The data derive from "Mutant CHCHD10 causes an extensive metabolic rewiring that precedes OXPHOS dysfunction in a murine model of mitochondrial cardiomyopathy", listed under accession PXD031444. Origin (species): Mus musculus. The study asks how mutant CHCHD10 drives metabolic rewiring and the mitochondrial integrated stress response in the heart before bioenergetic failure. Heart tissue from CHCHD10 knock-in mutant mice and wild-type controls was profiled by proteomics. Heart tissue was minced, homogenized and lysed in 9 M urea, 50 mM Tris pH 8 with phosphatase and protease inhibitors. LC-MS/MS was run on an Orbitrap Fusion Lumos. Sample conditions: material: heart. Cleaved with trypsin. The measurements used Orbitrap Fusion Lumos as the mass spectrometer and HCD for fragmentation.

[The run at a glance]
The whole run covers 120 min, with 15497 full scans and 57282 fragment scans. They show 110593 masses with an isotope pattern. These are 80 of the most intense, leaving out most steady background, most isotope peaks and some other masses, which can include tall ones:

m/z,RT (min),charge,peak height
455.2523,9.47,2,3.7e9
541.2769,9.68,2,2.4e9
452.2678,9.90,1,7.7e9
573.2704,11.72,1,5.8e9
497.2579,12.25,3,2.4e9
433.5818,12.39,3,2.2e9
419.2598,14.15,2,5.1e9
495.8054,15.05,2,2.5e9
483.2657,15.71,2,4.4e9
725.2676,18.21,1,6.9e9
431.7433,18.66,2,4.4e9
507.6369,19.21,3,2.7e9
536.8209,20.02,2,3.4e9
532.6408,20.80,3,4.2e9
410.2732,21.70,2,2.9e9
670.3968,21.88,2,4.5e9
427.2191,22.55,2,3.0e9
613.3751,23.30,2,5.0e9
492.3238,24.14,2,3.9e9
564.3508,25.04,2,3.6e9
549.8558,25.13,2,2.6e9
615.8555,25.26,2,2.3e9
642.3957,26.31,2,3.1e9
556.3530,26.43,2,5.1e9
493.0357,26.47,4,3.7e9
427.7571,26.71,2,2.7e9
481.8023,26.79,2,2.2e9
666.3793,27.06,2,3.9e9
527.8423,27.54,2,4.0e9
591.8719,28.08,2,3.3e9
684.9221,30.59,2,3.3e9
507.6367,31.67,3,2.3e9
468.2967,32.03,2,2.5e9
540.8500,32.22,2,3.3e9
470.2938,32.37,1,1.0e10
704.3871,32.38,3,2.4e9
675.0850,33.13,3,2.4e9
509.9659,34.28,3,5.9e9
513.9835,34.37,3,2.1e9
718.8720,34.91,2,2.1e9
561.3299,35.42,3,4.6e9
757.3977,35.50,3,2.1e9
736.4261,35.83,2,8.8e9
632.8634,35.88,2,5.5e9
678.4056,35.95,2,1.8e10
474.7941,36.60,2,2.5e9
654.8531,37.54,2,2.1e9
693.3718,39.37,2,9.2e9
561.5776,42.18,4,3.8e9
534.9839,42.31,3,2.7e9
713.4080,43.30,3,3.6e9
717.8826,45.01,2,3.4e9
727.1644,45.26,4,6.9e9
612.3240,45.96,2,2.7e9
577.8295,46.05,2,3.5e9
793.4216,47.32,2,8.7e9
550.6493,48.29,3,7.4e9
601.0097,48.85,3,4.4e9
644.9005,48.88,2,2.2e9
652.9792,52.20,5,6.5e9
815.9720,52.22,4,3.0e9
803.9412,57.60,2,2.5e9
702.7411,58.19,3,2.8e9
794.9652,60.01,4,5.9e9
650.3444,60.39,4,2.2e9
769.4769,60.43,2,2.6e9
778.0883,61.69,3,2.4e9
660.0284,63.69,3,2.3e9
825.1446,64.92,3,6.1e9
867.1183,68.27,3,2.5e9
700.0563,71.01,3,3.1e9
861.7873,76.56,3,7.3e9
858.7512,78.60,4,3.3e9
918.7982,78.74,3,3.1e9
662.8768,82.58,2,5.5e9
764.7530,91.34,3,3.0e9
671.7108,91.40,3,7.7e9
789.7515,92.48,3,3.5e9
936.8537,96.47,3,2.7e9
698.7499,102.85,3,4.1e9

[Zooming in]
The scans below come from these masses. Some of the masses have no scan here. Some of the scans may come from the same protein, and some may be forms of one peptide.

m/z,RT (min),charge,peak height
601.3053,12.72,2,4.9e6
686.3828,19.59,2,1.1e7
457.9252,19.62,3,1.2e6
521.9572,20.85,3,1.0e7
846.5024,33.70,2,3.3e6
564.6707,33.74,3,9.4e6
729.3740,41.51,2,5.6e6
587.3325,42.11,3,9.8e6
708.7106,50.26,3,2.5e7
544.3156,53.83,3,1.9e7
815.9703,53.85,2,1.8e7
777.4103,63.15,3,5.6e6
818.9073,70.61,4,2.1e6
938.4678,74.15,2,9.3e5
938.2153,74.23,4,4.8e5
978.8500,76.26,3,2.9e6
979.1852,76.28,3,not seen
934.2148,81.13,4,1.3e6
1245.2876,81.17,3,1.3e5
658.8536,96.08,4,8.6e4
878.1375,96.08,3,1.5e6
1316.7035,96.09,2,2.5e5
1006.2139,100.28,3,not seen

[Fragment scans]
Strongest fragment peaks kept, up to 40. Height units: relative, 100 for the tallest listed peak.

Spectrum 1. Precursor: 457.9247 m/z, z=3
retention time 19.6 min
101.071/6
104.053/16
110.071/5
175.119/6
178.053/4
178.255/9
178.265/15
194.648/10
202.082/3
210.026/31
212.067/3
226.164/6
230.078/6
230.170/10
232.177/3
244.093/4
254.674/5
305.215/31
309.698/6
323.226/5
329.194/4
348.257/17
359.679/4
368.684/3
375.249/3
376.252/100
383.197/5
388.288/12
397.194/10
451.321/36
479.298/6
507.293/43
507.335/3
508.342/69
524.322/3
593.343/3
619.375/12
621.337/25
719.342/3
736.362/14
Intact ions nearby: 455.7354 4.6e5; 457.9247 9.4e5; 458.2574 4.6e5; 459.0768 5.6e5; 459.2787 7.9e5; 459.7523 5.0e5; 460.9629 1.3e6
Peaks accounted for: immonium Q (101.071), immonium M (104.053), internal ND-CO (202.082), y(1)++ (226.164), internal ND (230.078), internal DQ (244.093), y(2)++ (254.674), intact tag (305.215), a(1)+ (348.257), b(1)+ (376.252), y(1)+ (451.321), a(2)+ (479.298), b(2)+ (507.293), y(2)+ (508.342), a(3)+ (593.343), y(3)-NH3+ (619.375), b(3)+ (621.337), b(4)-NH3+ (719.342), b(4)+ (736.362)
Proposed peptide: (tmtpro)-AMNDQGK(tmtpro) [very high]

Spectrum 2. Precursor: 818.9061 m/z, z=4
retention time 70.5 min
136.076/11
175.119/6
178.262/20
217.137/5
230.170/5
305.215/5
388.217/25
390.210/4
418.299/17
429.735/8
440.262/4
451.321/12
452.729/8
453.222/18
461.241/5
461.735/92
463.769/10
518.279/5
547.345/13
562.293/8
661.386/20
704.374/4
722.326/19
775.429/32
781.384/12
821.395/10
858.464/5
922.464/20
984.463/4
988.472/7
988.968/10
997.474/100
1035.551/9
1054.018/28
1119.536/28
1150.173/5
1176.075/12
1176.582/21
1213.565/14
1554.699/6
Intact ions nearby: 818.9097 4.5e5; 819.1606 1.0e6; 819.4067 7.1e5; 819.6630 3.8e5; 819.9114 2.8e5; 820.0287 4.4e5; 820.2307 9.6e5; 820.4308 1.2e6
Peaks accounted for: immonium Y (136.076), y(1)+ (175.119), intact tag (305.215), y(3)+ (390.210), b(1)+ (418.299), internal PSVR (440.262), b(2)+ (547.345), y(5)+ (562.293), b(3)+ (661.386), y(6)+ (722.326), b(4)+ (775.429), y(7)+ (821.395), b(5)-CH4SO+ (858.464), b(5)+ (922.464), y(8)+ (984.463), y(18)-H2O++ (988.472), y(18)-NH3++ (988.968), y(18)++ (997.474), b(6)+ (1035.551), y(19)++ (1054.018), y(20)++ (1119.536), y(21)++ (1176.075), y(21)++ isotope (1176.582), y(11)+ (1213.565), y(14)+ (1554.699)
Proposed peptide: (tmtpro)-LENNM(ox)LMLPSVRPEDAGTYVC(cam)TATNR [very high]

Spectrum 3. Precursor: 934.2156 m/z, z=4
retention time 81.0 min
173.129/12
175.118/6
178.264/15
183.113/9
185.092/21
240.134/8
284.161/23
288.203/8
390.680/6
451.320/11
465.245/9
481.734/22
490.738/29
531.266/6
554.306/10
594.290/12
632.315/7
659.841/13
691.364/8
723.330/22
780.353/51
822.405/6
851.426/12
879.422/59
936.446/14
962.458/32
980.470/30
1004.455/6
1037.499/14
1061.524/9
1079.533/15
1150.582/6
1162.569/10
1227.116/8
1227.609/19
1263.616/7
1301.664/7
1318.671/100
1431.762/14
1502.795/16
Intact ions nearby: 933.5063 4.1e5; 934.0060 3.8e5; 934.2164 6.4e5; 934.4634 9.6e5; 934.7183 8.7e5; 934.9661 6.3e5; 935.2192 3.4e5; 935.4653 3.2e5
Peaks accounted for: y(1)+ (175.118), internal PS (185.092), y(2)+ (288.203), b(1)+ (465.245), y(4)+ (554.306), b(2)+ (594.290), y(11)++ (659.841), y(5)+ (691.364), b(3)+ (723.330), b(4)+ (780.353), y(6)+ (822.405), a(5)+ (851.426), b(5)+ (879.422), y(7)+ (936.446), b(6)-H2O+ (962.458), b(6)+ (980.470), y(8)+ (1037.499), b(7)-H2O+ (1061.524), b(7)+ (1079.533), y(9)+ (1150.582), b(8)-H2O+ (1162.569), y(23)++ (1227.116), y(23)++ isotope (1227.609), b(9)-H2O+ (1263.616), y(11)+ (1318.671), y(12)+ (1431.762), y(13)+ (1502.795)
Proposed peptide: (tmtpro)-C(cam)EEGVTVTTPSMSGAGSYLALPALTNMHHELR [very high]

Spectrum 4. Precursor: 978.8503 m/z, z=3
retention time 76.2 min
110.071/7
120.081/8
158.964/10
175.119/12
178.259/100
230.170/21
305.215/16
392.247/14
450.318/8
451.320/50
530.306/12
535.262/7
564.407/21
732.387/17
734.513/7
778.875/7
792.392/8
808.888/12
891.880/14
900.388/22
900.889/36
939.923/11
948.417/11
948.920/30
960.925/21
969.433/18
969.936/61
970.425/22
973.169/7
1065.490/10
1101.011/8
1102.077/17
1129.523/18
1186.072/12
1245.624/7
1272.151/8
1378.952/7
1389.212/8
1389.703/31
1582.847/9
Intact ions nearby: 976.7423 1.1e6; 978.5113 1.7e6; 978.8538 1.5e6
Peaks accounted for: immonium F (120.081), intact tag (305.215), b(1)+ (392.247), y(1)+ (451.320), y(2)+ (564.407), b(5)+ (732.387), y(4)+ (734.513), precursor-NH3+++ (973.169), b(17)++ (1065.490), b(18)++ (1101.011), y(17)++ (1102.077), b(19)++ (1129.523), b(20)++ (1186.072), y(21)++ (1272.151)
Proposed peptide: (tmtpro)-SGPADSFNDRVFASEMNAGIIK(tmtpro) [high]

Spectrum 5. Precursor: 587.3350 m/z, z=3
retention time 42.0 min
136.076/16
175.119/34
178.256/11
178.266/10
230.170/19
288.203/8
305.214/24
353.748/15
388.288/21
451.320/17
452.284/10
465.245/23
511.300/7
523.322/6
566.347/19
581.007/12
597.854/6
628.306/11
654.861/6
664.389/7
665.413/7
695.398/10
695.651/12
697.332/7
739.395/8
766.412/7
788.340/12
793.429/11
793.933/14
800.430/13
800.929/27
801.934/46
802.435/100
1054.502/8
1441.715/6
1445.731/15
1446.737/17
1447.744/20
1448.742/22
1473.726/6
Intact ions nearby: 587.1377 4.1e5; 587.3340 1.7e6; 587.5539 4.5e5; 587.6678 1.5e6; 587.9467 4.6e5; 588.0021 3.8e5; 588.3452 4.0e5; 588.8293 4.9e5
Peaks accounted for: y(1)+ (175.119), intact tag (305.214), y(3)++ (353.748), b(1)+ (452.284), y(6)++ (511.300), b(2)+ (523.322), y(9)++ (654.861), b(4)+ (739.395), b(9)++ (793.429), b(9)++ isotope (793.933), b(7)+ (1054.502)
Proposed peptide: (tmtpro)-FASEAEDK(tmtpro)VR [very high]

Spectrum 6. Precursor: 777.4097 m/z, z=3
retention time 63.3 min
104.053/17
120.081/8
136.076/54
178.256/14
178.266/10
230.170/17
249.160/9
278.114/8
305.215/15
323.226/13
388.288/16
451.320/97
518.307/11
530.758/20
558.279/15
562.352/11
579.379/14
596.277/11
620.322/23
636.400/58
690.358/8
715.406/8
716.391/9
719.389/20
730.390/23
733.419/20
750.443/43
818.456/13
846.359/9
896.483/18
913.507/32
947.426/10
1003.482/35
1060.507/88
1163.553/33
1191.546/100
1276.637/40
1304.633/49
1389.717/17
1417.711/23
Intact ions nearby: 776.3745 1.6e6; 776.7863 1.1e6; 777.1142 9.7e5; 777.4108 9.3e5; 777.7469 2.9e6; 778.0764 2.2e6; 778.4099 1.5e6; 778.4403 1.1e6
Peaks accounted for: immonium M (104.053), immonium F (120.081), immonium Y (136.076), internal YN (278.114), intact tag (305.215), y(1)+ (451.320), b(4)+ (518.307), b(10)++ (530.758), y(2)-NH3+ (562.352), y(2)+ (579.379), b(11)++ (596.277), y(3)+ (636.400), b(6)+ (730.390), y(4)-NH3+ (733.419), y(4)+ (750.443), y(5)-NH3+ (896.483), y(5)+ (913.507), b(9)+ (1003.482), b(10)+ (1060.507), a(11)+ (1163.553), b(11)+ (1191.546), a(12)+ (1276.637), b(12)+ (1304.633), a(13)+ (1389.717), b(13)+ (1417.711)
Proposed peptide: ITFRPDSADGMLLYNGQK(tmtpro) [very high]

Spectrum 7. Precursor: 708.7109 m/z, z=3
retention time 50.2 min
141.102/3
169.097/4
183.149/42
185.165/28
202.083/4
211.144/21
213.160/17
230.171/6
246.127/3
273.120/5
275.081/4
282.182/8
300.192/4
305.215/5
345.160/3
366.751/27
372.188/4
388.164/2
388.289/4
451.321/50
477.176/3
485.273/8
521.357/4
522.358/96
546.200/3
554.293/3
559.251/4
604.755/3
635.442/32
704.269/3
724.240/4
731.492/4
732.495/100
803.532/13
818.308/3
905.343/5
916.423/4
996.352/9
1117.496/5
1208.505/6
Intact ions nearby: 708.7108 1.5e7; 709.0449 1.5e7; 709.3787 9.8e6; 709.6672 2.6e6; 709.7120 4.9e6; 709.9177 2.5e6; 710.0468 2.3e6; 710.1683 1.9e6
Peaks accounted for: no ion series assigned
Proposed peptide: no peptide assigned

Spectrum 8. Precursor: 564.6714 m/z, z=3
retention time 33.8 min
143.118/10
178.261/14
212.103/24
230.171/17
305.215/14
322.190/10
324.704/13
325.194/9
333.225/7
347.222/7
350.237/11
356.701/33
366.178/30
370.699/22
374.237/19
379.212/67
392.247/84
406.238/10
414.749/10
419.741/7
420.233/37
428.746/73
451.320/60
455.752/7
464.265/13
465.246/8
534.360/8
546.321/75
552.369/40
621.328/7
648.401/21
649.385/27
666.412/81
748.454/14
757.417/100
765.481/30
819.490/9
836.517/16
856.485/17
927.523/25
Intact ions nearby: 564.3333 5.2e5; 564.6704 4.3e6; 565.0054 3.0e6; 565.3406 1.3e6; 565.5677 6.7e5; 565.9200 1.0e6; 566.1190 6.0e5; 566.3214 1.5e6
Peaks accounted for: internal PN (212.103), intact tag (305.215), y(3)-H2O++ (324.704), y(3)-NH3++ (325.194), internal PGPN (366.178), y(4)-H2O++ (374.237), b(1)+ (392.247), y(1)+ (451.320), internal PGPNV (465.246), y(2)-H2O+ (534.360), b(3)+ (546.321), y(2)+ (552.369), y(3)-H2O+ (648.401), y(3)-NH3+ (649.385), y(3)+ (666.412), y(4)-NH3+ (748.454), b(5)+ (757.417), y(4)+ (765.481), y(5)-NH3+ (819.490), y(5)+ (836.517), b(6)+ (856.485), b(7)+ (927.523)
Proposed peptide: (tmtpro)-SPGPNVAVNTK(tmtpro) [very high]

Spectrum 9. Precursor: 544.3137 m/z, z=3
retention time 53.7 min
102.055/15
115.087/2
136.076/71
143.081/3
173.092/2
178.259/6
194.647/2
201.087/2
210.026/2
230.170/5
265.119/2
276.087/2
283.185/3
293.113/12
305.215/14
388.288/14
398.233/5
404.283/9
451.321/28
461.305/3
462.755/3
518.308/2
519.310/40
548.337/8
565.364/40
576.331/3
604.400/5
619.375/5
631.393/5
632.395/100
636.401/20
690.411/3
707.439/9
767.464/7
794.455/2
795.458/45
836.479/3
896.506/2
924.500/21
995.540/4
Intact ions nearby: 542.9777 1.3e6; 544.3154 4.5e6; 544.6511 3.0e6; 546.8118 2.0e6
Peaks accounted for: immonium E (102.055), internal AA-CO (115.087), immonium Y (136.076), internal AA (143.081), internal EA-CO (173.092), internal EA (201.087), internal YE-CO (265.119), y(2)++ (283.185), internal YE (293.113), intact tag (305.215), b(1)+ (404.283), y(1)+ (451.321), b(2)+ (519.310), y(2)-NH3+ (548.337), y(2)+ (565.364), a(3)+ (604.400), y(3)-NH3+ (619.375), b(3)+ (632.395), y(3)+ (636.401), y(4)-NH3+ (690.411), y(4)+ (707.439), a(4)+ (767.464), b(4)+ (795.458), y(5)+ (836.479), a(5)+ (896.506), b(5)+ (924.500), b(6)+ (995.540)
Proposed peptide: (tmtpro)-VDLYEAANK(tmtpro) [very high]

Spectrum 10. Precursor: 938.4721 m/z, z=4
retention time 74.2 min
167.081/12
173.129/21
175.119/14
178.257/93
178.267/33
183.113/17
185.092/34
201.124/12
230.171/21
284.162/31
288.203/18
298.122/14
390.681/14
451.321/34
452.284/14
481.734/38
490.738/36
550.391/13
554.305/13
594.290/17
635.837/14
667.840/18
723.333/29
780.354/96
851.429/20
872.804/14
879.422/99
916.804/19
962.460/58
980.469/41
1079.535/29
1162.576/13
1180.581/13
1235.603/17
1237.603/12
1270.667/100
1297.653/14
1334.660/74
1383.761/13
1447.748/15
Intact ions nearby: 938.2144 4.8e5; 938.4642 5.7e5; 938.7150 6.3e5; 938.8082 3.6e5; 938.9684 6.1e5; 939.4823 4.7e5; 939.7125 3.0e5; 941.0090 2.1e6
Peaks accounted for: internal PS-H2O (167.081), internal VT-CO (173.129), y(1)+ (175.119), internal VT-H2O (183.113), internal PS (185.092), internal VT (201.124), y(2)+ (288.203), y(4)+ (554.305), b(2)+ (594.290), y(11)-CH4SO++ (635.837), y(11)++ (667.840), b(3)+ (723.333), b(4)+ (780.354), a(5)+ (851.429), b(5)+ (879.422), b(6)-H2O+ (962.460), b(6)+ (980.469), b(7)+ (1079.535), b(8)-H2O+ (1162.576), b(8)+ (1180.581), y(10)+ (1237.603), y(11)-CH4SO+ (1270.667), y(11)+ (1334.660), y(12)+ (1447.748)
Proposed peptide: (tmtpro)-C(cam)EEGVTVTTPSMSGAGSYLALPALTNM(ox)HHELR as its M+1 isotope [moderate] / (tmtpro)-C(cam)EEGVTVTTPSMSGAGSYLALPALTNMH(ox)HELR as its M+1 isotope [very low]

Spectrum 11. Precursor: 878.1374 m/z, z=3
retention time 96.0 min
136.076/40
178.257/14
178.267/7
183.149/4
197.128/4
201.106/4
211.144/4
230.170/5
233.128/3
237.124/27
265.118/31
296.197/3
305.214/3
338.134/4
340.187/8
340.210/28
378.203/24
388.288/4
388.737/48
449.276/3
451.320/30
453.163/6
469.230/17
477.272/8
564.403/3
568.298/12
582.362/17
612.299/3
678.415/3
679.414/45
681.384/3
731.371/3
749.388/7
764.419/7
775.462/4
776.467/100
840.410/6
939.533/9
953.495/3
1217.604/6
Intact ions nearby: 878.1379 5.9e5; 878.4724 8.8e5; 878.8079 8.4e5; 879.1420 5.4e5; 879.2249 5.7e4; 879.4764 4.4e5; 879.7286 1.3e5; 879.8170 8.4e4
Peaks accounted for: immonium Y (136.076), internal PL-CO (183.149), internal PL (211.144), a(2)+ (237.124), b(2)+ (265.118), intact tag (305.214), internal PLE (340.187), y(3)++ (340.210), b(3)+ (378.203), y(4)++ (388.737), a(4)+ (449.276), y(1)+ (451.320), internal PLEE (469.230), b(4)+ (477.272), internal PLEEV (568.298), y(2)+ (582.362), y(3)+ (679.414), internal PLEEVI (681.384), b(7)-H2O+ (731.371), b(7)+ (749.388), y(4)+ (776.467), y(5)+ (939.533), b(11)+ (1217.604)
Proposed peptide: TYLVSGQPLEEVITYYPPMK(tmtpro) [very high]

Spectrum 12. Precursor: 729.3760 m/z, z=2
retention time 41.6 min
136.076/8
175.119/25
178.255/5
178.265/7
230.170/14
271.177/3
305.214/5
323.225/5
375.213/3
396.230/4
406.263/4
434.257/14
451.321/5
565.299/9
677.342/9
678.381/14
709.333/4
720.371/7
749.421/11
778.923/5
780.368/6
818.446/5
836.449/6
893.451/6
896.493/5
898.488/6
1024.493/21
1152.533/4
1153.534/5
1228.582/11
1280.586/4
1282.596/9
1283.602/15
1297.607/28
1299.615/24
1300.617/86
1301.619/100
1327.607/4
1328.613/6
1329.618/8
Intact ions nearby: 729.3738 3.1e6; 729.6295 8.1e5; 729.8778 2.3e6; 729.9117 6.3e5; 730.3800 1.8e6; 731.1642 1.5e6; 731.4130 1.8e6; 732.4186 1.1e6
Peaks accounted for: y(1)+ (175.119), y(2)-NH3+ (271.177), intact tag (305.214), a(1)+ (406.263), b(1)+ (434.257), b(2)+ (565.299), b(3)+ (678.381), y(6)+ (709.333), precursor-H2O++ (720.371), b(4)+ (749.421), y(7)+ (780.368), b(5)-H2O+ (818.446), b(5)+ (836.449), y(8)+ (893.451), y(9)+ (1024.493), b(8)-H2O+ (1152.533), b(8)-H2O+ isotope (1153.534)
Proposed peptide: (tmtpro)-EMLASC(cam)SSLR [very high]

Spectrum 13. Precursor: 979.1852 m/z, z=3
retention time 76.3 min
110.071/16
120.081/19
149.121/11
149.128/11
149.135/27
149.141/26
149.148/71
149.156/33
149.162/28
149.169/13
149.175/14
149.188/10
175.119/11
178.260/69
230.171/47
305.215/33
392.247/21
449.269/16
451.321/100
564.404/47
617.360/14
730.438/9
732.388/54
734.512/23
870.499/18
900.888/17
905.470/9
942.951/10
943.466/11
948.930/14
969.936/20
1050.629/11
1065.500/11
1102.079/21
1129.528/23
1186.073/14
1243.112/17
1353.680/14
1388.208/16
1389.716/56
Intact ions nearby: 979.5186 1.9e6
Peaks accounted for: immonium F (120.081), intact tag (305.215), b(1)+ (392.247), b(2)+ (449.269), y(1)+ (451.321), y(2)+ (564.404), b(4)+ (617.360), b(5)+ (732.388), y(4)+ (734.512), y(13)++ (870.499), b(15)++ (942.951), y(7)+ (1050.629), b(17)++ (1065.500), y(17)++ (1102.079), b(19)++ (1129.528), b(20)++ (1186.073)
Proposed peptide: (tmtpro)-SGPADSFNDRVFASEMNAGIIK(tmtpro) as its M+1 isotope [very high]

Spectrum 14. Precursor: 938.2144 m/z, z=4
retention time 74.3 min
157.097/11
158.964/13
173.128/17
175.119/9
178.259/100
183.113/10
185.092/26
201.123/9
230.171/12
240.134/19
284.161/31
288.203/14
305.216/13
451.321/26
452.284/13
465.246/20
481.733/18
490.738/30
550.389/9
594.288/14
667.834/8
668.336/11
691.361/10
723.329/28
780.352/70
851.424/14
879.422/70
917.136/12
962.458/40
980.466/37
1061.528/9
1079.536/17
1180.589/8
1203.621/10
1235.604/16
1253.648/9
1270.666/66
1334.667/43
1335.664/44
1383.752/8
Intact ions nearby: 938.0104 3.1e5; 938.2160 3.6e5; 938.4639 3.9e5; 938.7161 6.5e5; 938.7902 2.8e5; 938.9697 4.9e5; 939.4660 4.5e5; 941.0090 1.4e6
Relative to scan 3, this peptide measures about 16.00 Da heavier. The peaks in common include scan 3's b(3)+, b(4)+, b(5)+, b(6)+, b(7)+, y(1)+, y(2)+ and y(5)+. Shifted by that mass, divided by the ion's charge: scan 3's y(11)+ to 1334.667, y(11)++ to 667.834.
Peaks accounted for: internal GV (157.097), internal VT-CO (173.128), y(1)+ (175.119), internal VT-H2O (183.113), internal PS (185.092), internal VT (201.123), y(2)+ (288.203), intact tag (305.216), b(1)+ (465.246), b(2)+ (594.288), y(11)++ (667.834), y(11)++ isotope (668.336), y(5)+ (691.361), b(3)+ (723.329), b(4)+ (780.352), a(5)+ (851.424), b(5)+ (879.422), b(6)-H2O+ (962.458), b(6)+ (980.466), b(7)-H2O+ (1061.528), b(7)+ (1079.536), b(8)+ (1180.589), y(11)-CH4SO+ (1270.666), y(11)+ (1334.667), y(11)+ isotope (1335.664), y(12)-CH4SO+ (1383.752)
Proposed peptide: (tmtpro)-C(cam)EEGVTVTTPSMSGAGSYLALPALTNM(ox)HHELR [high]

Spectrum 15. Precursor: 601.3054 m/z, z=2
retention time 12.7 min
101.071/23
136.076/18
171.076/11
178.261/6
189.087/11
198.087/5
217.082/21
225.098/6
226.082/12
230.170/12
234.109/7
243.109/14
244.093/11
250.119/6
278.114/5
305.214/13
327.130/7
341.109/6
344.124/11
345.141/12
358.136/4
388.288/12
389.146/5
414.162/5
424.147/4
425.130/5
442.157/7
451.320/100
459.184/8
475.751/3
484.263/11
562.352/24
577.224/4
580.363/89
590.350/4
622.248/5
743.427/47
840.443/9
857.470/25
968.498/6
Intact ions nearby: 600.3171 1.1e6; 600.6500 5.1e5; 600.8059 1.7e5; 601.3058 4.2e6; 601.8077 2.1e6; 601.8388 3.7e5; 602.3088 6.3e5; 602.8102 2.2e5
Peaks accounted for: immonium Q (101.071), immonium Y (136.076), a(2)+ (189.087), b(2)+ (217.082), internal QN (243.109), internal DQ (244.093), internal NY-CO (250.119), internal NY (278.114), intact tag (305.214), b(3)-H2O+ (327.130), b(3)+ (345.141), internal DQN (358.136), b(4)-NH3+ (442.157), y(1)+ (451.320), b(4)+ (459.184), y(5)-H2O++ (484.263), y(2)-H2O+ (562.352), y(2)+ (580.363), b(5)+ (622.248), y(3)+ (743.427), y(4)-NH3+ (840.443), y(4)+ (857.470), y(5)-NH3+ (968.498)
Proposed peptide: TDQNYEK(tmtpro) [very high]

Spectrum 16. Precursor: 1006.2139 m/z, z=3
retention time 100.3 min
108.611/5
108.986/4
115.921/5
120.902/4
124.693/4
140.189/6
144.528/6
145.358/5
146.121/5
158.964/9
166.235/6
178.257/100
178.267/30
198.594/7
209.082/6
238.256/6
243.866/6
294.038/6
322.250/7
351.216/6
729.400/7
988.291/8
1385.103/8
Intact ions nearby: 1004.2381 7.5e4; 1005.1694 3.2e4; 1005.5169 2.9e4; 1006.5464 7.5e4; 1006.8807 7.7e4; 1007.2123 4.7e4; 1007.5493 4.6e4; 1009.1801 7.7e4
Peaks accounted for: no ion series assigned
Proposed peptide: no reliable match

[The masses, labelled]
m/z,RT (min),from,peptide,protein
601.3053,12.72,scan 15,TDQNYEK(tmtpro),Lars1
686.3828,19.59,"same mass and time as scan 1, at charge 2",(tmtpro)-AMNDQGK(tmtpro),Ptges2
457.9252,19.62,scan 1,(tmtpro)-AMNDQGK(tmtpro),Ptges2
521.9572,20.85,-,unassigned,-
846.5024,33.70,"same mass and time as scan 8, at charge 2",(tmtpro)-SPGPNVAVNTK(tmtpro),Hspg2
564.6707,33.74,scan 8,(tmtpro)-SPGPNVAVNTK(tmtpro),Hspg2
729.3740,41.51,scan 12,(tmtpro)-EMLASC(cam)SSLR,Lars1
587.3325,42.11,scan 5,(tmtpro)-FASEAEDK(tmtpro)VR,Lars1
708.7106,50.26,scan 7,unassigned,-
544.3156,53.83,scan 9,(tmtpro)-VDLYEAANK(tmtpro),Ptges2
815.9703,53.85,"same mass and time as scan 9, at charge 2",(tmtpro)-VDLYEAANK(tmtpro),Ptges2
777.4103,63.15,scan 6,ITFRPDSADGMLLYNGQK(tmtpro),Hspg2
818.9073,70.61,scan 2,(tmtpro)-LENNM(ox)LMLPSVRPEDAGTYVC(cam)TATNR,Hspg2
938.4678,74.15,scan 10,(tmtpro)-C(cam)EEGVTVTTPSMSGAGSYLALPALTNM(ox)HHELR as its M+1 isotope (site uncertain),Hspg2
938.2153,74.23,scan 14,(tmtpro)-C(cam)EEGVTVTTPSMSGAGSYLALPALTNM(ox)HHELR,Hspg2
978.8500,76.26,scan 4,(tmtpro)-SGPADSFNDRVFASEMNAGIIK(tmtpro),Lars1
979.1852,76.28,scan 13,(tmtpro)-SGPADSFNDRVFASEMNAGIIK(tmtpro) as its M+1 isotope,Lars1
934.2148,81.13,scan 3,(tmtpro)-C(cam)EEGVTVTTPSMSGAGSYLALPALTNMHHELR,Hspg2
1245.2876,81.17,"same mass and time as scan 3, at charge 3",(tmtpro)-C(cam)EEGVTVTTPSMSGAGSYLALPALTNMHHELR,Hspg2
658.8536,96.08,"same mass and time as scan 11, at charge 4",TYLVSGQPLEEVITYYPPMK(tmtpro),Ptges2
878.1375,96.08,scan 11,TYLVSGQPLEEVITYYPPMK(tmtpro),Ptges2
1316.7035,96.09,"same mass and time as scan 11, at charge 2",TYLVSGQPLEEVITYYPPMK(tmtpro),Ptges2
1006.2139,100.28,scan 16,unassigned,-

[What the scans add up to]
- Scans 1, 9 and 11: 3 peptides of Prostaglandin E synthase 2 (Ptges2, Q8BWM0). These scans cover residues 173-199 and 304-312 of its 384 residues.
- Scans 2, 3, 6, 8, 10 and 14: 4 peptides of Basement membrane-specific heparan sulfate proteoglycan core protein (Hspg2, E9PZ16). These scans cover residues 3617-3642, 3686-3703, 3914-3945 and 4311-4321 of its 4383 residues.
- Scans 4, 5, 12, 13 and 15: 4 peptides of Leucine--tRNA ligase, cytoplasmic (Lars1, Q8BMJ2). These scans cover residues 778-816 and 1042-1051 of its 1178 residues.